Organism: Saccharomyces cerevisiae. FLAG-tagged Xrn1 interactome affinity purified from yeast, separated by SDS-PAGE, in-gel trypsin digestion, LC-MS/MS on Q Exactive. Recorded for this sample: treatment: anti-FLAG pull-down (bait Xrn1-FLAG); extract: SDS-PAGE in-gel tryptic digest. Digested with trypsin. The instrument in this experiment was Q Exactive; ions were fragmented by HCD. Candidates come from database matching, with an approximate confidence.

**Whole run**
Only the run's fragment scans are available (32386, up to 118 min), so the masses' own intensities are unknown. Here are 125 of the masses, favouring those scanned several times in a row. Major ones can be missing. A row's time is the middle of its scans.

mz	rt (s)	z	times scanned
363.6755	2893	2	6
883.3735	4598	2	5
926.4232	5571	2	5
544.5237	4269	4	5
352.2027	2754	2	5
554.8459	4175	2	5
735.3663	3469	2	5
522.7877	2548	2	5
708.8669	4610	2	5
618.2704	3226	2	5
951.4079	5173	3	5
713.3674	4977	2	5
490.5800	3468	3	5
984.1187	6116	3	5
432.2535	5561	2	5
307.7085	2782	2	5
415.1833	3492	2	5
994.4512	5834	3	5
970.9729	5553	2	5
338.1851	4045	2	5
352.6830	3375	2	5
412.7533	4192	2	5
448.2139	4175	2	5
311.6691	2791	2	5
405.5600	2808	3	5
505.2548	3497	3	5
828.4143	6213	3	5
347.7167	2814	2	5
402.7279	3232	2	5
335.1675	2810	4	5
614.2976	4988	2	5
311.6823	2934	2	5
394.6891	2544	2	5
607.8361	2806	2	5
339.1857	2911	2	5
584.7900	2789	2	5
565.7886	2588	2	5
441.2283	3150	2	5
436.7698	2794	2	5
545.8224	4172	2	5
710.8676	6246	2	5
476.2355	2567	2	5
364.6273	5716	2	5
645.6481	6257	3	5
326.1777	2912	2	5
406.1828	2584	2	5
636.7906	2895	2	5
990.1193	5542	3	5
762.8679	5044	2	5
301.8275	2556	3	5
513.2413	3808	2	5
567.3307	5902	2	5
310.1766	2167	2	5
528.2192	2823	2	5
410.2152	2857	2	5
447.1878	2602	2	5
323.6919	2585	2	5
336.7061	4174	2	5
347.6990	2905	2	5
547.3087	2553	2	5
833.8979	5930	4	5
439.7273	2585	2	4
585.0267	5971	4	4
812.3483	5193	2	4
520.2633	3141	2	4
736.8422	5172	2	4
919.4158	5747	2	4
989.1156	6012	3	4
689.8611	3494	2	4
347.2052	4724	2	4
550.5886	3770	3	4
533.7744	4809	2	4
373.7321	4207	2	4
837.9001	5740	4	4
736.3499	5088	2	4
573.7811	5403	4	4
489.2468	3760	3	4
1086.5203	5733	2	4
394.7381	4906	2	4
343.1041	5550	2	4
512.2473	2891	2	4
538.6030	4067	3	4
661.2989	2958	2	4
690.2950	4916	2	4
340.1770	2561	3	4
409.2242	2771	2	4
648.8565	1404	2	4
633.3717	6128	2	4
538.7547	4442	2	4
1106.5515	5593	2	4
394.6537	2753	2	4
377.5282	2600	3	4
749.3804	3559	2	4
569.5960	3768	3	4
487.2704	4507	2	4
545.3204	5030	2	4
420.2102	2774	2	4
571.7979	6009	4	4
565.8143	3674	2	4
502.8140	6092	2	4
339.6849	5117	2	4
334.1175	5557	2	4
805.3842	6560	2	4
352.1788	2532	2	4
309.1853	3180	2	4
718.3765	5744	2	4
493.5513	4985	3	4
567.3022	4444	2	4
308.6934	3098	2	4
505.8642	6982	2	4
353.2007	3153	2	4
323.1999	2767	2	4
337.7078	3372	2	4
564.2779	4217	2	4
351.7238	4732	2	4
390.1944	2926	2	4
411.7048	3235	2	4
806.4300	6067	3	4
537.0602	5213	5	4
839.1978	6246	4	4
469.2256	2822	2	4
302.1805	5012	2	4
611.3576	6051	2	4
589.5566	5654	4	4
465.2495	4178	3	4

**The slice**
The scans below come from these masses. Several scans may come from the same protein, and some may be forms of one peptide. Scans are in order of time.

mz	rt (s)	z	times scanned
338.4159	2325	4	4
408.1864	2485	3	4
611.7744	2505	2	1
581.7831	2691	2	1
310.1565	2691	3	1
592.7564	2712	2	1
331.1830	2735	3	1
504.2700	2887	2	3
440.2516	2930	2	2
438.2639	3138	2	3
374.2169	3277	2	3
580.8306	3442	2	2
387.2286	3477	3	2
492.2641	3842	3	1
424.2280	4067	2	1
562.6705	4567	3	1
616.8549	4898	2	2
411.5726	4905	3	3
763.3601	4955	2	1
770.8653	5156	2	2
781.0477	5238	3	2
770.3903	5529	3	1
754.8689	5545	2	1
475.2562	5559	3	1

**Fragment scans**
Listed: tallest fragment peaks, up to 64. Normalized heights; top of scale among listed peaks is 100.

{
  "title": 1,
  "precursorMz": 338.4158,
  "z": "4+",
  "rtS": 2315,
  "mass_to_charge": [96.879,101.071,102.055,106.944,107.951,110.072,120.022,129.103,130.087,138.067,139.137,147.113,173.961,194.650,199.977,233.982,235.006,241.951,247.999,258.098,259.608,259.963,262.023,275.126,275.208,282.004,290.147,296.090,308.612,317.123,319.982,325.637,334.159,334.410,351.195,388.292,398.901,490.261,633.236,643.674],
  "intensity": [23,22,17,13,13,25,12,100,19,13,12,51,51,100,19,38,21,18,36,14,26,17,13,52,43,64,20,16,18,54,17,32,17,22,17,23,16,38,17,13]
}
Best hit: HHENDQSDIKK (99%)
Source protein: RNA polymerase-associated protein RTF1 (RTF1, P53064)
Marked peaks:
| m/z | ion |
|---|---|
| 147.113 | y1+ |
| 275.208 | y2+ |
| 388.292 | y3+ |
| 194.650 | y3++ |
| 275.126 | b2+ |
| 138.067 | b2++ |
| 259.608 | b4++ |
| 633.236 | b5+ |
| 317.123 | b5++ |
| 129.103 | y1-H2O+ |
| 130.087 | y1-NH3+ |
| 351.195 | y6-NH3++ |
| 308.612 | b5-NH3++ |
| 334.159 | precursor-NH3++++ |
| 101.071 | Q immonium |
| 102.055 | E immonium |
| 110.072 | H immonium |
| 334.410 | precursor-NH3++++ 13C |

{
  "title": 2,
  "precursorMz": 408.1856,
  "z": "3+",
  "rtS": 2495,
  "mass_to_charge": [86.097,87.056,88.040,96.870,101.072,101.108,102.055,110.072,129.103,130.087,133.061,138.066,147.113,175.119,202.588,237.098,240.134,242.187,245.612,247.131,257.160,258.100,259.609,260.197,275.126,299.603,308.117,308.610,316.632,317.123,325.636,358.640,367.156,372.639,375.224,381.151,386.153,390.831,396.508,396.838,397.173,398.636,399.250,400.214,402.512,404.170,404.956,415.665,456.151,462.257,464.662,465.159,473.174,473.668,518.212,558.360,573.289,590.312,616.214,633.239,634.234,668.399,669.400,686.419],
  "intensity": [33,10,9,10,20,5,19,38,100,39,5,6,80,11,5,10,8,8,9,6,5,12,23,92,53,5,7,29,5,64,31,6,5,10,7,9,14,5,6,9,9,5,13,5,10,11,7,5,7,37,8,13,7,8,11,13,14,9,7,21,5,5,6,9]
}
Relative to scan 1, the neutral mass is about 128.10 Da lighter. Shared peaks include scan 1's b2+, b2++, b4++, b5+, b5++ and y1+. Shifted by that mass: that scan's y3+ to 260.197 (y2+ here).
Best hit: HHENDQSDIK (99%)
Source protein: RNA polymerase-associated protein RTF1 (RTF1, P53064)
Marked peaks:
| m/z | ion |
|---|---|
| 147.113 | y1+ |
| 260.197 | y2+ |
| 375.224 | y3+ |
| 462.257 | y4+ |
| 590.312 | y5+ |
| 275.126 | b2+ |
| 138.066 | b2++ |
| 404.170 | b3+ |
| 202.588 | b3++ |
| 518.212 | b4+ |
| 259.609 | b4++ |
| 633.239 | b5+ |
| 317.123 | b5++ |
| 381.151 | b6++ |
| 129.103 | y1-H2O+ |
| 130.087 | y1-NH3+ |
| 242.187 | y2-H2O+ |
| 573.289 | y5-NH3+ |
| 386.153 | b3-H2O+ |
| 616.214 | b5-NH3+ |
| 308.117 | b5-H2O++ |
| 308.610 | b5-NH3++ |
| 372.639 | b6-NH3++ |
| 415.665 | b7-H2O++ |
| 473.174 | b8-H2O++ |
| 473.668 | b8-NH3++ |
| 247.131 | a2+ |
| 402.512 | precursor-NH3+++ |
| 86.097 | L/I immonium |
| 87.056 | N immonium |
| 88.040 | D immonium |
| 101.072 | Q immonium |
| 101.108 | K immonium |
| 102.055 | E immonium |
| 110.072 | H immonium |

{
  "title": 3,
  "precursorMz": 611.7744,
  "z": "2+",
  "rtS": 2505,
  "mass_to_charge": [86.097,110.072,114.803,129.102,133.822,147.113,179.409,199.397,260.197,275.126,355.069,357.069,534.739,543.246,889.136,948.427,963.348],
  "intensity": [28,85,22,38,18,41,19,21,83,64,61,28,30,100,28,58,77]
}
The same neutral mass as scan 2, at another charge and at about the same time. The peaks in common include scan 2's b2+, y1+ and y2+.
Best hit: HHENDQSDIK (90%)
Source protein: RNA polymerase-associated protein RTF1 (RTF1, P53064)
Marked peaks:
| m/z | ion |
|---|---|
| 147.113 | y1+ |
| 260.197 | y2+ |
| 948.427 | y8+ |
| 543.246 | y9++ |
| 275.126 | b2+ |
| 963.348 | b8+ |
| 129.102 | y1-H2O+ |
| 86.097 | L/I immonium |
| 110.072 | H immonium |

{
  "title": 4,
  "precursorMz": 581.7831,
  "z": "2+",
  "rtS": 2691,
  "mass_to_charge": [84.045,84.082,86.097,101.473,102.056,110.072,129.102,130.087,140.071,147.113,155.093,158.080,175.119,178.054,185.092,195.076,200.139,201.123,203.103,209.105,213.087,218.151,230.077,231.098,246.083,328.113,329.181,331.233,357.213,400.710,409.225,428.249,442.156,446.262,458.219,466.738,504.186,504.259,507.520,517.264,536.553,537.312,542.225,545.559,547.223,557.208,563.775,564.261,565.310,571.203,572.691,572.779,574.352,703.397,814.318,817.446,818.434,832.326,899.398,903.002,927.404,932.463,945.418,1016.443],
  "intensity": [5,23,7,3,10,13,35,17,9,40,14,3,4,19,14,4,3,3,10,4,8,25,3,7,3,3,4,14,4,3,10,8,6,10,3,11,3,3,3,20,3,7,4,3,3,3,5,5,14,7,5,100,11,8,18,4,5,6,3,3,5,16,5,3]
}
Best hit: ETN[+0.9840]NEKDIAK (95%)
Source protein: RNA polymerase-associated protein RTF1 (RTF1, P53064)
Marked peaks:
| m/z | ion |
|---|---|
| 147.113 | y1+ |
| 218.151 | y2+ |
| 331.233 | y3+ |
| 446.262 | y4+ |
| 574.352 | y5+ |
| 703.397 | y6+ |
| 817.446 | y7+ |
| 409.225 | y7++ |
| 932.463 | y8+ |
| 466.738 | y8++ |
| 517.264 | y9++ |
| 231.098 | b2+ |
| 832.326 | b7+ |
| 945.418 | b8+ |
| 1016.443 | b9+ |
| 129.102 | y1-H2O+ |
| 130.087 | y1-NH3+ |
| 200.139 | y2-H2O+ |
| 201.123 | y2-NH3+ |
| 428.249 | y4-H2O+ |
| 400.710 | y7-NH3++ |
| 458.219 | y8-NH3++ |
| 213.087 | b2-H2O+ |
| 328.113 | b3-H2O+ |
| 442.156 | b4-H2O+ |
| 571.203 | b5-H2O+ |
| 814.318 | b7-H2O+ |
| 927.404 | b8-H2O+ |
| 102.056 | a1+ |
| 203.103 | a2+ |
| 572.779 | precursor-H2O++ |
| 230.077 | int N[+0.9840]N |
| 357.213 | int KDI |
| 84.045 | E-H2O immonium |
| 84.082 | K-NH3 immonium |
| 86.097 | L/I immonium |

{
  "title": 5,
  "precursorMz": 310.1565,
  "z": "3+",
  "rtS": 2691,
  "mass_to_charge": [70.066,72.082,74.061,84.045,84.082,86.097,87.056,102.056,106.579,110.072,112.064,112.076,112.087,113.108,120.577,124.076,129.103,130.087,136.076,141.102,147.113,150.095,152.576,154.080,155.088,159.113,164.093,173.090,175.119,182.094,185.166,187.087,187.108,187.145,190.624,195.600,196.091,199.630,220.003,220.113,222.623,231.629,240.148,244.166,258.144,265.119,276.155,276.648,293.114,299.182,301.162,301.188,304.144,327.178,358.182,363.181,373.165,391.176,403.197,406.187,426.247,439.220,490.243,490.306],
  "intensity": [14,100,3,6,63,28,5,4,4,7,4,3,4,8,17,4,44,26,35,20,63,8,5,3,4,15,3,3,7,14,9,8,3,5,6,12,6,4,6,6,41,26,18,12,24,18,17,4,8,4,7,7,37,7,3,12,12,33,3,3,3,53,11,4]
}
Best hit: RM[+15.9949]SVYEK (98%)
Source protein: RNA polymerase-associated protein RTF1 (RTF1, P53064)
Marked peaks:
| m/z | ion |
|---|---|
| 147.113 | y1+ |
| 74.061 | y1++ |
| 276.155 | y2+ |
| 439.220 | y3+ |
| 220.113 | y3++ |
| 304.144 | b2+ |
| 152.576 | b2++ |
| 391.176 | b3+ |
| 196.091 | b3++ |
| 490.243 | b4+ |
| 129.103 | y1-H2O+ |
| 130.087 | y1-NH3+ |
| 258.144 | y2-H2O+ |
| 240.148 | b2-CH4SO+ |
| 327.178 | b3-CH4SO+ |
| 373.165 | b3-H2O+ |
| 187.087 | b3-H2O++ |
| 426.247 | b4-CH4SO+ |
| 363.181 | a3+ |
| 159.113 | int SV-CO |
| 187.108 | int SV |
| 265.119 | int YE-CO |
| 293.114 | int YE |
| 72.082 | V immonium |
| 84.045 | E-H2O immonium |
| 84.082 | K-NH3 immonium |
| 102.056 | E immonium |
| 112.087 | R-NH3 immonium |
| 136.076 | Y immonium |

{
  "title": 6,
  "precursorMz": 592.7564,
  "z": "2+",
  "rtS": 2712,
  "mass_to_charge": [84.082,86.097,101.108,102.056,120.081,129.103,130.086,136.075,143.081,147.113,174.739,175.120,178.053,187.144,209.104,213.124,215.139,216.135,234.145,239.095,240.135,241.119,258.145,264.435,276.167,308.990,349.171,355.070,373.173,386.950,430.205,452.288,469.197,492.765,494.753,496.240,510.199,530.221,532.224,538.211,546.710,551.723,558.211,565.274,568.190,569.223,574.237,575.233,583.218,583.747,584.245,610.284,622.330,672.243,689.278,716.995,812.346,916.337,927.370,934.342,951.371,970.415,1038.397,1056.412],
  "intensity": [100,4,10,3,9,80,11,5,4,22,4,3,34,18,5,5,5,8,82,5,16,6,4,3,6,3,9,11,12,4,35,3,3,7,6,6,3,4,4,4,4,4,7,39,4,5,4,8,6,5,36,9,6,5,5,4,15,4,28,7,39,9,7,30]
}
Best hit: KEDSN[+0.9840]NFDSK (95%)
Source protein: RNA polymerase-associated protein RTF1 (RTF1, P53064)
Marked peaks:
| m/z | ion |
|---|---|
| 147.113 | y1+ |
| 234.145 | y2+ |
| 349.171 | y3+ |
| 496.240 | y4+ |
| 610.284 | y5+ |
| 812.346 | y7+ |
| 927.370 | y8+ |
| 1056.412 | y9+ |
| 258.145 | b2+ |
| 373.173 | b3+ |
| 575.233 | b5+ |
| 689.278 | b6+ |
| 951.371 | b8+ |
| 1038.397 | b9+ |
| 129.103 | y1-H2O+ |
| 130.086 | y1-NH3+ |
| 216.135 | y2-H2O+ |
| 240.135 | b2-H2O+ |
| 241.119 | b2-NH3+ |
| 558.211 | b5-NH3+ |
| 672.243 | b6-NH3+ |
| 934.342 | b8-NH3+ |
| 101.108 | a1+ |
| 583.747 | precursor-H2O++ |
| 584.245 | precursor-NH3++ |
| 84.082 | K-NH3 immonium |
| 102.056 | E immonium |
| 120.081 | F immonium |

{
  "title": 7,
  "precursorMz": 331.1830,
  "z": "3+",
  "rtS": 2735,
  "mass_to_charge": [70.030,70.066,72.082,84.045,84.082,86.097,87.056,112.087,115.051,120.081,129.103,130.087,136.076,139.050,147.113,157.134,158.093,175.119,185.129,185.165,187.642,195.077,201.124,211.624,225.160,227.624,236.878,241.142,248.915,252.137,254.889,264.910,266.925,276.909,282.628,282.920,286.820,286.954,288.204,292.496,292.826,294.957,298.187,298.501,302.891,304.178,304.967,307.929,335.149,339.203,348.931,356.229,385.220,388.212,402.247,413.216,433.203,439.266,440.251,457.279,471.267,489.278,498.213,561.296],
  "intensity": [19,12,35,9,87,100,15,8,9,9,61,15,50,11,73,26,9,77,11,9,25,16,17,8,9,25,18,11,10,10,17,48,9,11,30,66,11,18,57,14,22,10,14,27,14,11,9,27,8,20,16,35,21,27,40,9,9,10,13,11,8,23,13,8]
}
Best hit: KLNM[+15.9949]SNIR (99%)
Source protein: RNA polymerase-associated protein RTF1 (RTF1, P53064)
Marked peaks:
| m/z | ion |
|---|---|
| 175.119 | y1+ |
| 288.204 | y2+ |
| 402.247 | y3+ |
| 489.278 | y4+ |
| 356.229 | b3+ |
| 252.137 | b4++ |
| 158.093 | y1-NH3+ |
| 385.220 | y3-NH3+ |
| 471.267 | y4-H2O+ |
| 225.160 | b2-NH3+ |
| 339.203 | b3-NH3+ |
| 439.266 | b4-CH4SO+ |
| 84.082 | K-NH3 immonium |
| 86.097 | L/I immonium |
| 87.056 | N immonium |
| 112.087 | R-NH3 immonium |

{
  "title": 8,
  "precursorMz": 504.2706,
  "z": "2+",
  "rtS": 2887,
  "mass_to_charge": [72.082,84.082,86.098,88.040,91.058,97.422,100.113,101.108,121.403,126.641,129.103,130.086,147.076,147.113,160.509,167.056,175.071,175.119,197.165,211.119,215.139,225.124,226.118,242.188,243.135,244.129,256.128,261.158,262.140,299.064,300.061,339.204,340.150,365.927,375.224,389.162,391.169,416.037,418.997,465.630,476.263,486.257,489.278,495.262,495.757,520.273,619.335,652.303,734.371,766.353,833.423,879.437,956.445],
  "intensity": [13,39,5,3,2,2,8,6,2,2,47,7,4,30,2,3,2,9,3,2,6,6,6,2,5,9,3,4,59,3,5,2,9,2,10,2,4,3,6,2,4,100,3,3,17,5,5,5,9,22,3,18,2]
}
Best hit: KLNM[+31.9898]SNIR (90%)
Source protein: RNA polymerase-associated protein RTF1 (RTF1, P53064)
Marked peaks:
| m/z | ion |
|---|---|
| 175.119 | y1+ |
| 489.278 | y4+ |
| 652.303 | y5+ |
| 766.353 | y6+ |
| 879.437 | y7+ |
| 242.188 | b2+ |
| 833.423 | b7+ |
| 339.204 | b3-NH3+ |
| 101.108 | a1+ |
| 495.262 | precursor-H2O++ |
| 495.757 | precursor-NH3++ |
| 84.082 | K-NH3 immonium |
| 86.098 | L/I immonium |

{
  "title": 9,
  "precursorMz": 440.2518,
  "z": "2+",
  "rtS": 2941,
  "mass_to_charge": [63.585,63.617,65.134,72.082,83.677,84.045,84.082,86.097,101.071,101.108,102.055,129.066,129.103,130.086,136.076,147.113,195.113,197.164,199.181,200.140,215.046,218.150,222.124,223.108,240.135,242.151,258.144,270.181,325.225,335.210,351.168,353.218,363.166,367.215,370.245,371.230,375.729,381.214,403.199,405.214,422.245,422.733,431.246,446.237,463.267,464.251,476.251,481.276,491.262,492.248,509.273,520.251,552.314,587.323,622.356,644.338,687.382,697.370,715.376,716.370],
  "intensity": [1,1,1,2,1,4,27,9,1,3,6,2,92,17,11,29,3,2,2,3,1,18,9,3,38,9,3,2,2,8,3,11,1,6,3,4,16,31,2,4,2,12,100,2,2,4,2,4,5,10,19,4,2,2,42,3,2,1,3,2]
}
Best hit: EKLQYAK (99%)
Source protein: RNA polymerase-associated protein RTF1 (RTF1, P53064)
Marked peaks:
| m/z | ion |
|---|---|
| 147.113 | y1+ |
| 218.150 | y2+ |
| 381.214 | y3+ |
| 509.273 | y4+ |
| 622.356 | y5+ |
| 375.729 | y6++ |
| 258.144 | b2+ |
| 371.230 | b3+ |
| 129.103 | y1-H2O+ |
| 130.086 | y1-NH3+ |
| 200.140 | y2-H2O+ |
| 491.262 | y4-H2O+ |
| 492.248 | y4-NH3+ |
| 367.215 | y6-NH3++ |
| 240.135 | b2-H2O+ |
| 353.218 | b3-H2O+ |
| 481.276 | b4-H2O+ |
| 644.338 | b5-H2O+ |
| 715.376 | b6-H2O+ |
| 102.055 | a1+ |
| 431.246 | precursor-H2O++ |
| 242.151 | int LQ |
| 363.166 | int QYA |
| 370.245 | int KLQ |
| 405.214 | int LQY |
| 476.251 | int LQYA |
| 84.045 | E-H2O immonium |
| 84.082 | K-NH3 immonium |
| 86.097 | L/I immonium |
| 101.071 | Q immonium |
| 101.108 | K immonium |
| 136.076 | Y immonium |

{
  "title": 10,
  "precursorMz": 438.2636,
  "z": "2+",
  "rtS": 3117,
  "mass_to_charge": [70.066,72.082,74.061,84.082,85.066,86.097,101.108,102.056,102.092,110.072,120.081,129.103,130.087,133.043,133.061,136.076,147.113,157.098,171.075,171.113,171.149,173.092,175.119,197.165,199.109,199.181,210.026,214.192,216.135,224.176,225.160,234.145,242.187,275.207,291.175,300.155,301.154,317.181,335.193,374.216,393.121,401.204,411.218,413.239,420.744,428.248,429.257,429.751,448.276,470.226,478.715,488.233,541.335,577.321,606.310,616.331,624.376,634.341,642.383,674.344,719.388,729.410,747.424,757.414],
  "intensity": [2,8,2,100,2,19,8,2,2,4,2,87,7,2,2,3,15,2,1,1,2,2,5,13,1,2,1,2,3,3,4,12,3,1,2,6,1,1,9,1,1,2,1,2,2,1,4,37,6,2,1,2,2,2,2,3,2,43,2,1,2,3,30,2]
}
Best hit: KLGELTSK (99%)
Source protein: RNA polymerase-associated protein RTF1 (RTF1, P53064)
Marked peaks:
| m/z | ion |
|---|---|
| 147.113 | y1+ |
| 234.145 | y2+ |
| 335.193 | y3+ |
| 448.276 | y4+ |
| 577.321 | y5+ |
| 634.341 | y6+ |
| 747.424 | y7+ |
| 374.216 | y7++ |
| 242.187 | b2+ |
| 428.248 | b4+ |
| 541.335 | b5+ |
| 642.383 | b6+ |
| 729.410 | b7+ |
| 129.103 | y1-H2O+ |
| 130.087 | y1-NH3+ |
| 216.135 | y2-H2O+ |
| 317.181 | y3-H2O+ |
| 616.331 | y6-H2O+ |
| 224.176 | b2-H2O+ |
| 225.160 | b2-NH3+ |
| 624.376 | b6-H2O+ |
| 101.108 | a1+ |
| 214.192 | a2+ |
| 429.257 | precursor-H2O++ |
| 429.751 | precursor-NH3++ |
| 171.113 | int LG |
| 300.155 | int LGE |
| 401.204 | int GELT |
| 413.239 | int LGEL |
| 74.061 | T immonium |
| 84.082 | K-NH3 immonium |
| 86.097 | L/I immonium |
| 102.056 | E immonium |

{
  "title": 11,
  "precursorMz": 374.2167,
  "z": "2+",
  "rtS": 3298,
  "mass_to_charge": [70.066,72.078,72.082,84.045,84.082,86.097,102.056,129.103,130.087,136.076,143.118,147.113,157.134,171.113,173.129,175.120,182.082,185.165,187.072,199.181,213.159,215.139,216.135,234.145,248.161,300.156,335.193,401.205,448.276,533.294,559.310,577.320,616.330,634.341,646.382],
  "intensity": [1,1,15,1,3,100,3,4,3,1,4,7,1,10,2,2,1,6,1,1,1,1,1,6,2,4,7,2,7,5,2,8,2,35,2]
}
Relative to scan 10, this peptide measures about 128.09 Da lighter. Recurring here: scan 10's y1+, y2+, y3+, y4+, y5+ and y6+. Shifted by that mass: that scan's b4+ to 300.156 (b3+ here).
Best hit: LGELTSK (99%)
Source protein: RNA polymerase-associated protein RTF1 (RTF1, P53064)
Marked peaks:
| m/z | ion |
|---|---|
| 147.113 | y1+ |
| 234.145 | y2+ |
| 335.193 | y3+ |
| 448.276 | y4+ |
| 577.320 | y5+ |
| 634.341 | y6+ |
| 171.113 | b2+ |
| 300.156 | b3+ |
| 129.103 | y1-H2O+ |
| 130.087 | y1-NH3+ |
| 216.135 | y2-H2O+ |
| 559.310 | y5-H2O+ |
| 616.330 | y6-H2O+ |
| 143.118 | a2+ |
| 187.072 | int GE |
| 215.139 | int LT |
| 401.205 | int GELT |
| 84.045 | E-H2O immonium |
| 84.082 | K-NH3 immonium |
| 86.097 | L/I immonium |
| 102.056 | E immonium |

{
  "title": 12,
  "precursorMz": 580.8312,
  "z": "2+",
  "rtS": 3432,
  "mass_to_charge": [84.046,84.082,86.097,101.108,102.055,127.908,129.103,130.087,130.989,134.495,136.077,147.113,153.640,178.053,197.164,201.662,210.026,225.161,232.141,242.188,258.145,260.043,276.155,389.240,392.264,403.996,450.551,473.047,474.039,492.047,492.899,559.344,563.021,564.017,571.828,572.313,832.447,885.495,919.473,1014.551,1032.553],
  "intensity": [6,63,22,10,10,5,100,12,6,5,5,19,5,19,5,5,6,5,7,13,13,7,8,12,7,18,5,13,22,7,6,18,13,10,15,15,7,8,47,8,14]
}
Best hit: KLSGTN[+0.9840]AVLEK (95%)
Source protein: RNA polymerase-associated protein RTF1 (RTF1, P53064)
Marked peaks:
| m/z | ion |
|---|---|
| 147.113 | y1+ |
| 276.155 | y2+ |
| 389.240 | y3+ |
| 559.344 | y5+ |
| 832.447 | y8+ |
| 919.473 | y9+ |
| 1032.553 | y10+ |
| 242.188 | b2+ |
| 885.495 | b9+ |
| 1014.551 | b10+ |
| 129.103 | y1-H2O+ |
| 130.087 | y1-NH3+ |
| 258.145 | y2-H2O+ |
| 225.161 | b2-NH3+ |
| 101.108 | a1+ |
| 571.828 | precursor-H2O++ |
| 572.313 | precursor-NH3++ |
| 84.046 | E-H2O immonium |
| 84.082 | K-NH3 immonium |
| 86.097 | L/I immonium |
| 102.055 | E immonium |

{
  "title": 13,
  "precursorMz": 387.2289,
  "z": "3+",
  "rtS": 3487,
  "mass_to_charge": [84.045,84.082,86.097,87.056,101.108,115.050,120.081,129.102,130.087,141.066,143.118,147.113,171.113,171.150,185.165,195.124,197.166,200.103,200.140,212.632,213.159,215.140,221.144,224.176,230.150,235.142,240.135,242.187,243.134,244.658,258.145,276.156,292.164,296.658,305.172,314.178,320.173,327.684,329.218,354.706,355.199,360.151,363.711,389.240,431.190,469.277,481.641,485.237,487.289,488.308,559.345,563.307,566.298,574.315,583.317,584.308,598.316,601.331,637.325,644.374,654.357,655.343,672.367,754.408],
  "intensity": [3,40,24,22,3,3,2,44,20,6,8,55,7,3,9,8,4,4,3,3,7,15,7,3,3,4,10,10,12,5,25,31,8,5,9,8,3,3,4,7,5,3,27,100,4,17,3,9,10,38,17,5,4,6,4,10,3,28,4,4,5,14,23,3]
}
Against scan 12, the neutral mass is about 0.98 Da lighter. Shared peaks include that scan's b2+, y1+, y2+, y3+ and y5+.
Best hit: KLSGTNAVLEK (99%)
Source protein: RNA polymerase-associated protein RTF1 (RTF1, P53064)
Marked peaks:
| m/z | ion |
|---|---|
| 147.113 | y1+ |
| 276.156 | y2+ |
| 389.240 | y3+ |
| 195.124 | y3++ |
| 488.308 | y4+ |
| 244.658 | y4++ |
| 559.345 | y5+ |
| 242.187 | b2+ |
| 329.218 | b3+ |
| 487.289 | b5+ |
| 601.331 | b6+ |
| 672.367 | b7+ |
| 129.102 | y1-H2O+ |
| 130.087 | y1-NH3+ |
| 258.145 | y2-H2O+ |
| 224.176 | b2-H2O+ |
| 469.277 | b5-H2O+ |
| 235.142 | b5-H2O++ |
| 583.317 | b6-H2O+ |
| 584.308 | b6-NH3+ |
| 292.164 | b6-H2O++ |
| 654.357 | b7-H2O+ |
| 655.343 | b7-NH3+ |
| 327.684 | b7-H2O++ |
| 754.408 | b8-NH3+ |
| 101.108 | a1+ |
| 644.374 | a7+ |
| 143.118 | int AV-CO |
| 171.113 | int AV |
| 185.165 | int VL-CO |
| 213.159 | int VL |
| 215.140 | int LE-CO |
| 243.134 | int LE |
| 360.151 | int SGTN |
| 84.045 | E-H2O immonium |
| 84.082 | K-NH3 immonium |
| 86.097 | L/I immonium |
| 87.056 | N immonium |

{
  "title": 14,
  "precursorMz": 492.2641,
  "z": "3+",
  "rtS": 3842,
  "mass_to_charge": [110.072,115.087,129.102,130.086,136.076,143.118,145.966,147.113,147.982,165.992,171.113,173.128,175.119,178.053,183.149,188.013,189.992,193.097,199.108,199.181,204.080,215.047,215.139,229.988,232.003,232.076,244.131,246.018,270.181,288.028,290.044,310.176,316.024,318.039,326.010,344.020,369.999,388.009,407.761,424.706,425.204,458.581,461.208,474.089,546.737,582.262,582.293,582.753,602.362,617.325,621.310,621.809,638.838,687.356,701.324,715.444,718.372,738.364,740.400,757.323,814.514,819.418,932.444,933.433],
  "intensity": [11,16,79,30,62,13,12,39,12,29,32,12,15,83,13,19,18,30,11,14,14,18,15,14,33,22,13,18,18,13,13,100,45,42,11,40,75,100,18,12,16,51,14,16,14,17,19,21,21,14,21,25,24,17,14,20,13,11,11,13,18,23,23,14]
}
Best hit: TPLTDKTTDEVVR (90%)
Source protein: RNA polymerase-associated protein RTF1 (RTF1, P53064)
Marked peaks:
| m/z | ion |
|---|---|
| 175.119 | y1+ |
| 617.325 | y5+ |
| 718.372 | y6+ |
| 819.418 | y7+ |
| 582.293 | y10++ |
| 638.838 | y11++ |
| 687.356 | y12++ |
| 458.581 | y12+++ |
| 199.108 | b2+ |
| 171.113 | a2+ |

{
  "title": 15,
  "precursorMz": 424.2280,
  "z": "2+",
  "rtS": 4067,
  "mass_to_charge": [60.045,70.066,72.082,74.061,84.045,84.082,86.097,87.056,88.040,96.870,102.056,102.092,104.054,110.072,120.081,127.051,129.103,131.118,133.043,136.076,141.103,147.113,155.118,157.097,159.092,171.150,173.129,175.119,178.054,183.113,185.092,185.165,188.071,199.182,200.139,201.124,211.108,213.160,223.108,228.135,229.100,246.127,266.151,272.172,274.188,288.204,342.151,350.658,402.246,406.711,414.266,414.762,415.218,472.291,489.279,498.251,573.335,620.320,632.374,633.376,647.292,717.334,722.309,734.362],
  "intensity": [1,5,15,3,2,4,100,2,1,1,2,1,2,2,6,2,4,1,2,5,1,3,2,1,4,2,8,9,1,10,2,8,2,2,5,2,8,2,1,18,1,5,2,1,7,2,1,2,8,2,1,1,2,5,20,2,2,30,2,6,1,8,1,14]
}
Relative to scan 7, this peptide measures about 144.09 Da lighter. The peaks in common include that scan's y1+, y2+, y3+ and y4+.
Best hit: LNMSNIR (99%)
Source protein: RNA polymerase-associated protein RTF1 (RTF1, P53064)
Marked peaks:
| m/z | ion |
|---|---|
| 175.119 | y1+ |
| 288.204 | y2+ |
| 402.246 | y3+ |
| 489.279 | y4+ |
| 620.320 | y5+ |
| 734.362 | y6+ |
| 228.135 | b2+ |
| 717.334 | y6-NH3+ |
| 211.108 | b2-NH3+ |
| 342.151 | b3-NH3+ |
| 200.139 | a2+ |
| 415.218 | precursor-H2O++ |
| 60.045 | S immonium |
| 86.097 | L/I immonium |
| 87.056 | N immonium |
| 104.054 | M immonium |

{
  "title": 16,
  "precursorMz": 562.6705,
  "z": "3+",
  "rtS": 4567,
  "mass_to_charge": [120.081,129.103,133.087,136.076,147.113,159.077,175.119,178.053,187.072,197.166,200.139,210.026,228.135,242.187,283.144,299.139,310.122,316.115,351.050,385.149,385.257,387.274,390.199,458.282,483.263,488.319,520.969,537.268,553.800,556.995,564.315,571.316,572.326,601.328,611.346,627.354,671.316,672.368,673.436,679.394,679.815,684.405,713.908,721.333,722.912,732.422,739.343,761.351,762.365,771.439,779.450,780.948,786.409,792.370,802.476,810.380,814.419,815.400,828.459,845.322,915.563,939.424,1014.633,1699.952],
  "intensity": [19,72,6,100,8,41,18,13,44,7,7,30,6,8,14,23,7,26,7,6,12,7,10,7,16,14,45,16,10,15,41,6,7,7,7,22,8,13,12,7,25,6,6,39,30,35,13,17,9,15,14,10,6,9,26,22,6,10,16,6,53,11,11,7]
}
Against scan 13, the neutral mass is about 526.32 Da heavier. The peaks in common include scan 13's b2+, b6+ and b7+. Moved by the same mass, divided by the ion's charge: scan 13's y1+ to 673.436 (y5+ here), y2+ to 802.476 (y6+ here), y3+ to 915.563 (y7+ here), y3++ to 458.282 (y7++ here), y4+ to 1014.633 (y8+ here).
Best hit: KLSGTNAVLEK[+57.0215]TVLR (90%)
Source protein: RNA polymerase-associated protein RTF1 (RTF1, P53064)
Marked peaks:
| m/z | ion |
|---|---|
| 175.119 | y1+ |
| 387.274 | y3+ |
| 488.319 | y4+ |
| 673.436 | y5+ |
| 802.476 | y6+ |
| 915.563 | y7+ |
| 458.282 | y7++ |
| 1014.633 | y8+ |
| 679.394 | y12++ |
| 722.912 | y13++ |
| 779.450 | y14++ |
| 242.187 | b2+ |
| 601.328 | b6+ |
| 672.368 | b7+ |
| 771.439 | b8+ |
| 713.908 | y13-H2O++ |
| 556.995 | precursor-NH3+++ |

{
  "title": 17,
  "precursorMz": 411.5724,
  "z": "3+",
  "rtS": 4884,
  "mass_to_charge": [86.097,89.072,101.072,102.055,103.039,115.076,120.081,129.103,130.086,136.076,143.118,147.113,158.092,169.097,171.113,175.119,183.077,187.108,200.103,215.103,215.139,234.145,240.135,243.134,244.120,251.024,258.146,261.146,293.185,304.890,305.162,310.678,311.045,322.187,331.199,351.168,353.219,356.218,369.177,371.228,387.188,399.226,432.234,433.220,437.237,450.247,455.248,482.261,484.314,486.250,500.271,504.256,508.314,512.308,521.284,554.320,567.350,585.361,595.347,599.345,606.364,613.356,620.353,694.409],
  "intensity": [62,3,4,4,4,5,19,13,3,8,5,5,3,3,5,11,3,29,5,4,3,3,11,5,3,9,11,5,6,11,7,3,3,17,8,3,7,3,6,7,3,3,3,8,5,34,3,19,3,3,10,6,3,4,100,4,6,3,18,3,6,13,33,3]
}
Best hit: EKELLVAQFR (99%)
Source protein: RNA polymerase-associated protein RTF1 (RTF1, P53064)
Marked peaks:
| m/z | ion |
|---|---|
| 175.119 | y1+ |
| 322.187 | y2+ |
| 450.247 | y3+ |
| 521.284 | y4+ |
| 261.146 | y4++ |
| 620.353 | y5+ |
| 310.678 | y5++ |
| 258.146 | b2+ |
| 387.188 | b3+ |
| 500.271 | b4+ |
| 613.356 | b5+ |
| 158.092 | y1-NH3+ |
| 305.162 | y2-NH3+ |
| 432.234 | y3-H2O+ |
| 433.220 | y3-NH3+ |
| 504.256 | y4-NH3+ |
| 240.135 | b2-H2O+ |
| 369.177 | b3-H2O+ |
| 482.261 | b4-H2O+ |
| 595.347 | b5-H2O+ |
| 694.409 | b6-H2O+ |
| 102.055 | a1+ |
| 585.361 | a5+ |
| 143.118 | int VA-CO |
| 171.113 | int VA |
| 200.103 | int AQ |
| 215.139 | int EL-CO |
| 243.134 | int EL |
| 353.219 | int KEL-H2O |
| 356.218 | int ELL |
| 371.228 | int KEL |
| 484.314 | int KELL |
| 86.097 | L/I immonium |
| 101.072 | Q immonium |
| 120.081 | F immonium |

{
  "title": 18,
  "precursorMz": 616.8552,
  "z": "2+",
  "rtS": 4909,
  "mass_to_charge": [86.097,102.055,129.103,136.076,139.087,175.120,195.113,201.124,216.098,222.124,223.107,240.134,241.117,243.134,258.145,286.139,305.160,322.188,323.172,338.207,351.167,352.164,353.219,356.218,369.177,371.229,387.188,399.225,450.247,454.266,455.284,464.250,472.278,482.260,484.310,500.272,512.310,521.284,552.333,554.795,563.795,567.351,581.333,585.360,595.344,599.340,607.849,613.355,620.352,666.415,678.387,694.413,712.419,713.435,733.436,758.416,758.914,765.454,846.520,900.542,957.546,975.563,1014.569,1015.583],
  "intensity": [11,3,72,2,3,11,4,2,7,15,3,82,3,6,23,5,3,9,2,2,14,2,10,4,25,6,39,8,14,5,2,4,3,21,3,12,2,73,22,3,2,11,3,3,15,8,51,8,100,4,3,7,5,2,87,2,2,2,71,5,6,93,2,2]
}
The same neutral mass as scan 17, at another charge and at about the same time. Recurring here: that scan's b3+, b4+, b5+, y1+, y2+, y3+, y4+ and y5+.
Best hit: EKELLVAQFR (99%)
Source protein: RNA polymerase-associated protein RTF1 (RTF1, P53064)
Marked peaks:
| m/z | ion |
|---|---|
| 175.120 | y1+ |
| 322.188 | y2+ |
| 450.247 | y3+ |
| 521.284 | y4+ |
| 620.352 | y5+ |
| 733.436 | y6+ |
| 846.520 | y7+ |
| 975.563 | y8+ |
| 552.333 | y9++ |
| 258.145 | b2+ |
| 387.188 | b3+ |
| 500.272 | b4+ |
| 613.355 | b5+ |
| 712.419 | b6+ |
| 305.160 | y2-NH3+ |
| 957.546 | y8-H2O+ |
| 240.134 | b2-H2O+ |
| 241.117 | b2-NH3+ |
| 369.177 | b3-H2O+ |
| 482.260 | b4-H2O+ |
| 595.344 | b5-H2O+ |
| 694.413 | b6-H2O+ |
| 765.454 | b7-H2O+ |
| 102.055 | a1+ |
| 472.278 | a4+ |
| 585.360 | a5+ |
| 607.849 | precursor-H2O++ |
| 243.134 | int EL |
| 338.207 | int ELL-H2O |
| 353.219 | int KEL-H2O |
| 356.218 | int ELL |
| 371.229 | int KEL |
| 455.284 | int ELLV |
| 484.310 | int KELL |
| 86.097 | L/I immonium |

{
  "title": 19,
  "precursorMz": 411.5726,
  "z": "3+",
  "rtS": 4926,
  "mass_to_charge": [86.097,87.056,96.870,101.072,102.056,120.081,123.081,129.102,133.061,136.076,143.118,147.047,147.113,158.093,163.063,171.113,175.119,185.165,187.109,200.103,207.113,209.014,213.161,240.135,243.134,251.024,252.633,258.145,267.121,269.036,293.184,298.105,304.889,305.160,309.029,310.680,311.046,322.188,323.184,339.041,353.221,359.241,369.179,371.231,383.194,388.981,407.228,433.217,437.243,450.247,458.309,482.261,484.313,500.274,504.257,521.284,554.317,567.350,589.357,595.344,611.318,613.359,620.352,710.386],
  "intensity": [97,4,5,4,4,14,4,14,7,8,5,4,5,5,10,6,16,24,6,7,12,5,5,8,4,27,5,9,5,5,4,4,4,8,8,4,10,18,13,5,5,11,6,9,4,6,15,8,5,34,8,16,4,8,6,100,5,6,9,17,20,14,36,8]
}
Same neutral mass as scan 18, in a different charge state and at about the same time. The peaks in common include scan 18's b2+, b4+, b5+, y1+, y2+, y3+, y4+ and y5+.
Best hit: EKELLVAQFR (99%)
Source protein: RNA polymerase-associated protein RTF1 (RTF1, P53064)
Marked peaks:
| m/z | ion |
|---|---|
| 175.119 | y1+ |
| 322.188 | y2+ |
| 450.247 | y3+ |
| 521.284 | y4+ |
| 620.352 | y5+ |
| 310.680 | y5++ |
| 258.145 | b2+ |
| 500.274 | b4+ |
| 613.359 | b5+ |
| 158.093 | y1-NH3+ |
| 305.160 | y2-NH3+ |
| 433.217 | y3-NH3+ |
| 504.257 | y4-NH3+ |
| 252.633 | y4-NH3++ |
| 240.135 | b2-H2O+ |
| 369.179 | b3-H2O+ |
| 482.261 | b4-H2O+ |
| 595.344 | b5-H2O+ |
| 102.056 | a1+ |
| 143.118 | int VA-CO |
| 171.113 | int VA |
| 185.165 | int LV-CO |
| 200.103 | int AQ |
| 213.161 | int LV |
| 243.134 | int EL |
| 353.221 | int KEL-H2O |
| 371.231 | int KEL |
| 484.313 | int KELL |
| 86.097 | L/I immonium |
| 101.072 | Q immonium |
| 120.081 | F immonium |

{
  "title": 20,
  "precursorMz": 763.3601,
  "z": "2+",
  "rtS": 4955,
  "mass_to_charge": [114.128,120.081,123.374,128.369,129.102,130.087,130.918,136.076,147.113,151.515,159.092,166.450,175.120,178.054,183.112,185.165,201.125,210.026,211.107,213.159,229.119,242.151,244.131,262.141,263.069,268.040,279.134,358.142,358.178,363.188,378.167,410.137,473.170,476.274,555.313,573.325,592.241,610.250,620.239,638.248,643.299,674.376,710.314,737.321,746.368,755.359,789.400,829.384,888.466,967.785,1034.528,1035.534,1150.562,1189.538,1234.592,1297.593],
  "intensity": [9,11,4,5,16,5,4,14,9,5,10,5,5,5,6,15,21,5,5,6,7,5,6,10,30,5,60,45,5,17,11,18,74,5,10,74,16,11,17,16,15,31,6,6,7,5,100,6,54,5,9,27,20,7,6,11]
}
Best hit: EVM[+15.9949]DFVN[+0.9840]TPLTDK (99%)
Source protein: RNA polymerase-associated protein RTF1 (RTF1, P53064)
Marked peaks:
| m/z | ion |
|---|---|
| 147.113 | y1+ |
| 262.141 | y2+ |
| 363.188 | y3+ |
| 476.274 | y4+ |
| 573.325 | y5+ |
| 674.376 | y6+ |
| 789.400 | y7+ |
| 888.466 | y8+ |
| 1035.534 | y9+ |
| 1150.562 | y10+ |
| 1297.593 | y11+ |
| 229.119 | b2+ |
| 638.248 | b5+ |
| 737.321 | b6+ |
| 129.102 | y1-H2O+ |
| 130.087 | y1-NH3+ |
| 244.131 | y2-H2O+ |
| 555.313 | y5-H2O+ |
| 211.107 | b2-H2O+ |
| 358.142 | b3-H2O+ |
| 473.170 | b4-H2O+ |
| 620.239 | b5-H2O+ |
| 201.125 | a2+ |
| 610.250 | a5+ |
| 263.069 | int M[+15.9949]D |
| 410.137 | int M[+15.9949]DF |
| 120.081 | F immonium |

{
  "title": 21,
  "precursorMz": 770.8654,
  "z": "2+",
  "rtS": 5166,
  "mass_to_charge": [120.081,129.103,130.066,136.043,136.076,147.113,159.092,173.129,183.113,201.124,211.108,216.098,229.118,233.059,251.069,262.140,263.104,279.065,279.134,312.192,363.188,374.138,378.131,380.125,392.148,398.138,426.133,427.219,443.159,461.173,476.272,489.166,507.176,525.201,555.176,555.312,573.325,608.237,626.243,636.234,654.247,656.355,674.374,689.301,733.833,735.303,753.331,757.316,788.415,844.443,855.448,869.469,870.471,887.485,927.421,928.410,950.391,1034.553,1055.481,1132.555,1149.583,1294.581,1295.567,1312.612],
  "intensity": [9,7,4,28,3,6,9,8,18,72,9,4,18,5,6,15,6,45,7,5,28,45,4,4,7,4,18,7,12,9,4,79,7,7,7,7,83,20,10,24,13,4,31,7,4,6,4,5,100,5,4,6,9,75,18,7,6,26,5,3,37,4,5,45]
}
Relative to scan 20, the neutral mass is about 15.01 Da heavier. Recurring here: scan 20's b2+, y1+, y2+, y3+, y4+, y5+ and y6+. Moved by the same mass: that scan's y11+ to 1312.612.
Best hit: EVM[+31.9898]DFVNTPLTDK (90%)
Source protein: RNA polymerase-associated protein RTF1 (RTF1, P53064)
Marked peaks:
| m/z | ion |
|---|---|
| 147.113 | y1+ |
| 262.140 | y2+ |
| 363.188 | y3+ |
| 476.272 | y4+ |
| 573.325 | y5+ |
| 674.374 | y6+ |
| 788.415 | y7+ |
| 887.485 | y8+ |
| 1034.553 | y9+ |
| 1149.583 | y10+ |
| 1312.612 | y11+ |
| 229.118 | b2+ |
| 392.148 | b3+ |
| 507.176 | b4+ |
| 654.247 | b5+ |
| 129.103 | y1-H2O+ |
| 555.312 | y5-H2O+ |
| 656.355 | y6-H2O+ |
| 869.469 | y8-H2O+ |
| 1132.555 | y10-NH3+ |
| 211.108 | b2-H2O+ |
| 374.138 | b3-H2O+ |
| 489.166 | b4-H2O+ |
| 636.234 | b5-H2O+ |
| 735.303 | b6-H2O+ |
| 950.391 | b8-H2O+ |
| 201.124 | a2+ |
| 216.098 | int NT |
| 251.069 | int M[+31.9898]D-CO |
| 263.104 | int VM[+31.9898] |
| 279.065 | int M[+31.9898]D |
| 312.192 | int TPL |
| 378.131 | int VM[+31.9898]D |
| 426.133 | int M[+31.9898]DF |
| 427.219 | int PLTD |
| 525.201 | int VM[+31.9898]DF |
| 120.081 | F immonium |

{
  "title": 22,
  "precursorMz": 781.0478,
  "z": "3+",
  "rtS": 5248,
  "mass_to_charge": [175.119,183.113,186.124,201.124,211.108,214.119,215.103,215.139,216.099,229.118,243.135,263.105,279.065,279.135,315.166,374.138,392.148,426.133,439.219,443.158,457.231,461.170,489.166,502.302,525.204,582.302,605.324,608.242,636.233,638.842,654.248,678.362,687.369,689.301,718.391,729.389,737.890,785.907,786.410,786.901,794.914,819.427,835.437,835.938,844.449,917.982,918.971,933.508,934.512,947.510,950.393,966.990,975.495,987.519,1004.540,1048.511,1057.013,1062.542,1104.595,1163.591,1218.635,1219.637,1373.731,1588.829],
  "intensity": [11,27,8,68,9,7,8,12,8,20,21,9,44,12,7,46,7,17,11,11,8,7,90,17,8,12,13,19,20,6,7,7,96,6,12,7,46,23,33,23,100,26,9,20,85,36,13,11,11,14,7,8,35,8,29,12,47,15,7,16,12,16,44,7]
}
Relative to scan 21, this peptide measures about 800.41 Da heavier. The peaks in common include that scan's b2+, b3+ and b5+. Moved by the same mass: scan 21's y1+ to 947.510 (y8+ here), y2+ to 1062.542 (y9+ here), y3+ to 1163.591 (y10+ here), y5+ to 1373.731 (y12+ here), y7+ to 1588.829 (y14+ here).
Best hit: EVM[+31.9898]DFVNTPLTDKTTDEVVR (90%)
Source protein: RNA polymerase-associated protein RTF1 (RTF1, P53064)
Marked peaks:
| m/z | ion |
|---|---|
| 175.119 | y1+ |
| 502.302 | y4+ |
| 819.427 | y7+ |
| 947.510 | y8+ |
| 1062.542 | y9+ |
| 1163.591 | y10+ |
| 582.302 | y10++ |
| 638.842 | y11++ |
| 1373.731 | y12+ |
| 687.369 | y12++ |
| 737.890 | y13++ |
| 1588.829 | y14+ |
| 794.914 | y14++ |
| 844.449 | y15++ |
| 917.982 | y16++ |
| 975.495 | y17++ |
| 1057.013 | y18++ |
| 229.118 | b2+ |
| 392.148 | b3+ |
| 654.248 | b5+ |
| 678.362 | y12-H2O++ |
| 729.389 | y13-NH3++ |
| 785.907 | y14-H2O++ |
| 786.410 | y14-NH3++ |
| 835.437 | y15-H2O++ |
| 835.938 | y15-NH3++ |
| 966.990 | y17-NH3++ |
| 1048.511 | y18-NH3++ |
| 211.108 | b2-H2O+ |
| 374.138 | b3-H2O+ |
| 489.166 | b4-H2O+ |
| 636.233 | b5-H2O+ |
| 950.393 | b8-H2O+ |
| 201.124 | a2+ |
| 186.124 | int VN-CO |
| 214.119 | int VN |
| 215.139 | int LT |
| 216.099 | int NT |
| 263.105 | int VM[+31.9898] |
| 279.065 | int M[+31.9898]D |
| 315.166 | int VNT |
| 426.133 | int M[+31.9898]DF |
| 525.204 | int VM[+31.9898]DF |

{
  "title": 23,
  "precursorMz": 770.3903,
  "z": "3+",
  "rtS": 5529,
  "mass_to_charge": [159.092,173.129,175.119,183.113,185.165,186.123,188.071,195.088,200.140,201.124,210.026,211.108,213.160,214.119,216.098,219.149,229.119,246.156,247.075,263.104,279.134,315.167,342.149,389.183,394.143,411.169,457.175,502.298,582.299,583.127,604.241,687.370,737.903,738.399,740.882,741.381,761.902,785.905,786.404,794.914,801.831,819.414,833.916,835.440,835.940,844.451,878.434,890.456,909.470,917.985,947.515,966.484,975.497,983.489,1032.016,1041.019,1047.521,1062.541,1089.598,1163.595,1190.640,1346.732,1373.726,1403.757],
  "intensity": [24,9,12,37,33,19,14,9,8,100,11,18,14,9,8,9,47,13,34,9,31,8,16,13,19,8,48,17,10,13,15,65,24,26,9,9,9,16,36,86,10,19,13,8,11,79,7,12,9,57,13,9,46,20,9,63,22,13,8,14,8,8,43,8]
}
Compared with scan 22, this peptide measures about 31.97 Da lighter. Shared peaks include that scan's y10++, y12+, y12++, y13++, y14++, y15++, y16++ and y17++. Moved by the same mass, divided by the ion's charge: that scan's y18++ to 1041.019.
Best hit: EVMDFVNTPLTDKTTDEVVR (90%)
Source protein: RNA polymerase-associated protein RTF1 (RTF1, P53064)
Marked peaks:
| m/z | ion |
|---|---|
| 175.119 | y1+ |
| 502.298 | y4+ |
| 819.414 | y7+ |
| 947.515 | y8+ |
| 1062.541 | y9+ |
| 1163.595 | y10+ |
| 582.299 | y10++ |
| 1373.726 | y12+ |
| 687.370 | y12++ |
| 737.903 | y13++ |
| 794.914 | y14++ |
| 844.451 | y15++ |
| 917.985 | y16++ |
| 975.497 | y17++ |
| 1041.019 | y18++ |
| 229.119 | b2+ |
| 785.905 | y14-H2O++ |
| 786.404 | y14-NH3++ |
| 835.440 | y15-H2O++ |
| 835.940 | y15-NH3++ |
| 909.470 | y16-NH3++ |
| 966.484 | y17-H2O++ |
| 1032.016 | y18-H2O++ |
| 211.108 | b2-H2O+ |
| 342.149 | b3-H2O+ |
| 457.175 | b4-H2O+ |
| 604.241 | b5-H2O+ |
| 201.124 | a2+ |
| 186.123 | int VN-CO |
| 214.119 | int VN |
| 216.098 | int NT |
| 247.075 | int MD |
| 263.104 | int DF |
| 315.167 | int VNT |
| 394.143 | int MDF |
| 738.399 | y13++ 13C |

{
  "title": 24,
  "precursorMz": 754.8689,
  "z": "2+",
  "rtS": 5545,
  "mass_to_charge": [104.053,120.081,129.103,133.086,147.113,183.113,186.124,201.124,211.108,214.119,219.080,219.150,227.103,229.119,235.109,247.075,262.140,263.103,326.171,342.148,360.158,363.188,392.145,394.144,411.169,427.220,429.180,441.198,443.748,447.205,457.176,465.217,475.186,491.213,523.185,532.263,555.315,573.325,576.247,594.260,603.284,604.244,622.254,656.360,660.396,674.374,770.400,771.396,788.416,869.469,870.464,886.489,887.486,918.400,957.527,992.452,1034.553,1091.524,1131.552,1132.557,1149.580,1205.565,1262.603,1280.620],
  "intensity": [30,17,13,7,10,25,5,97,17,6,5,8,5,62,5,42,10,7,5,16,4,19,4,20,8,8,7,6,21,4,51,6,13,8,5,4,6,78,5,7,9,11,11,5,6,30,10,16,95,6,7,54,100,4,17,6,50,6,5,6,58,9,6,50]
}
Relative to scan 21, this peptide measures about 31.99 Da lighter. The peaks in common include that scan's y2+, y3+, y5+, y6+, y7+, y8+, y9+ and y10+. Shifted by that mass: scan 21's b3+ to 360.158, b4+ to 475.186, b5+ to 622.254, y11+ to 1280.620.
Best hit: EVMDFVNTPLTDK (99%)
Source protein: RNA polymerase-associated protein RTF1 (RTF1, P53064)
Marked peaks:
| m/z | ion |
|---|---|
| 147.113 | y1+ |
| 262.140 | y2+ |
| 363.188 | y3+ |
| 573.325 | y5+ |
| 674.374 | y6+ |
| 788.416 | y7+ |
| 887.486 | y8+ |
| 1034.553 | y9+ |
| 1149.580 | y10+ |
| 1280.620 | y11+ |
| 229.119 | b2+ |
| 360.158 | b3+ |
| 475.186 | b4+ |
| 622.254 | b5+ |
| 129.103 | y1-H2O+ |
| 555.315 | y5-H2O+ |
| 656.360 | y6-H2O+ |
| 770.400 | y7-H2O+ |
| 771.396 | y7-NH3+ |
| 869.469 | y8-H2O+ |
| 870.464 | y8-NH3+ |
| 1132.557 | y10-NH3+ |
| 1262.603 | y11-H2O+ |
| 211.108 | b2-H2O+ |
| 342.148 | b3-H2O+ |
| 457.176 | b4-H2O+ |
| 604.244 | b5-H2O+ |
| 918.400 | b8-H2O+ |
| 201.124 | a2+ |
| 594.260 | a5+ |
| 186.124 | int VN-CO |
| 214.119 | int VN |
| 219.080 | int MD-CO |
| 235.109 | int DF-CO |
| 247.075 | int MD |
| 263.103 | int DF |
| 394.144 | int MDF |
| 427.220 | int PLTD |
| 104.053 | M immonium |
| 120.081 | F immonium |

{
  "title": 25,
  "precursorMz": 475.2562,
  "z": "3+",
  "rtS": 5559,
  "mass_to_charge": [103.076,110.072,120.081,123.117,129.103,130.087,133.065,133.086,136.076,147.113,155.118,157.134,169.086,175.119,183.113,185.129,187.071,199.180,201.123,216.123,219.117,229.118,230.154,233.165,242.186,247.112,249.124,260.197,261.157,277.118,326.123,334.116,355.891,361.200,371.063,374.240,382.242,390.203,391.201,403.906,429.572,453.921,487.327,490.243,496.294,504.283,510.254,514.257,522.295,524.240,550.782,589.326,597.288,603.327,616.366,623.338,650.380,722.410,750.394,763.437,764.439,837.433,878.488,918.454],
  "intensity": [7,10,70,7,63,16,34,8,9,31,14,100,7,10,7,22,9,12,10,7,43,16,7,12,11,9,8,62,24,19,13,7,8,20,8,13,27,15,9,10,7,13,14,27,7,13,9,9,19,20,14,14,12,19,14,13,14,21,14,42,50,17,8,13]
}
Best hit: M[+15.9949]VGELDIKFDLK (99%)
Source protein: RNA polymerase-associated protein RTF1 (RTF1, P53064)
Marked peaks:
| m/z | ion |
|---|---|
| 147.113 | y1+ |
| 260.197 | y2+ |
| 522.295 | y4+ |
| 650.380 | y5+ |
| 382.242 | y6++ |
| 878.488 | y7+ |
| 496.294 | y8++ |
| 589.326 | y10++ |
| 247.112 | b2+ |
| 129.103 | y1-H2O+ |
| 130.087 | y1-NH3+ |
| 242.186 | y2-H2O+ |
| 504.283 | y4-H2O+ |
| 183.113 | b2-CH4SO+ |
| 597.288 | b6-CH4SO+ |
| 219.117 | a2+ |
| 453.921 | precursor-CH4SO+++ |
| 391.201 | int KFD |
| 120.081 | F immonium |

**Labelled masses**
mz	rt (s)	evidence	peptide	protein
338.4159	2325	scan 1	HHENDQSDIKK	RTF1
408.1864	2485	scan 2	HHENDQSDIK	RTF1
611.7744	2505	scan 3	HHENDQSDIK	RTF1
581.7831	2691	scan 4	ETN[+0.9840]NEKDIAK	RTF1
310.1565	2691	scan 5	RM[+15.9949]SVYEK	RTF1
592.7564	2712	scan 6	KEDSN[+0.9840]NFDSK	RTF1
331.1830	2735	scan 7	KLNM[+15.9949]SNIR	RTF1
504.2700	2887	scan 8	KLNM[+31.9898]SNIR	RTF1
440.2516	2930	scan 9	EKLQYAK	RTF1
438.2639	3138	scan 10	KLGELTSK	RTF1
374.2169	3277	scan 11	LGELTSK	RTF1
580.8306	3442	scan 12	KLSGTN[+0.9840]AVLEK	RTF1
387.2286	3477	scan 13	KLSGTNAVLEK	RTF1
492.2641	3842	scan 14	TPLTDKTTDEVVR	RTF1
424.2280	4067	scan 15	LNMSNIR	RTF1
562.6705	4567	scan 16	KLSGTNAVLEK[+57.0215]TVLR	RTF1
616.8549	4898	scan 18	EKELLVAQFR	RTF1
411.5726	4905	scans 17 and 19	EKELLVAQFR	RTF1
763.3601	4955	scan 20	EVM[+15.9949]DFVN[+0.9840]TPLTDK	RTF1
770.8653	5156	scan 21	EVM[+31.9898]DFVNTPLTDK	RTF1
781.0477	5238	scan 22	EVM[+31.9898]DFVNTPLTDKTTDEVVR	RTF1
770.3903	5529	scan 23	EVMDFVNTPLTDKTTDEVVR	RTF1
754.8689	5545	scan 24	EVMDFVNTPLTDK	RTF1
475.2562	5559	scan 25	M[+15.9949]VGELDIKFDLK	RTF1

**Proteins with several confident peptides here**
- Scans 1, 2, 3, 4, 5, 6, 7, 8, 9, 10, 11, 12, 13, 14, 15, 16, 17, 18, 19, 20, 21, 22, 23, 24 and 25: 17 peptides of RNA polymerase-associated protein RTF1 (RTF1, P53064). These scans cover residues 364-383, 391-422, 433-457, 460-467, 474-483, 529-538 and 546-557 of its 558 residues.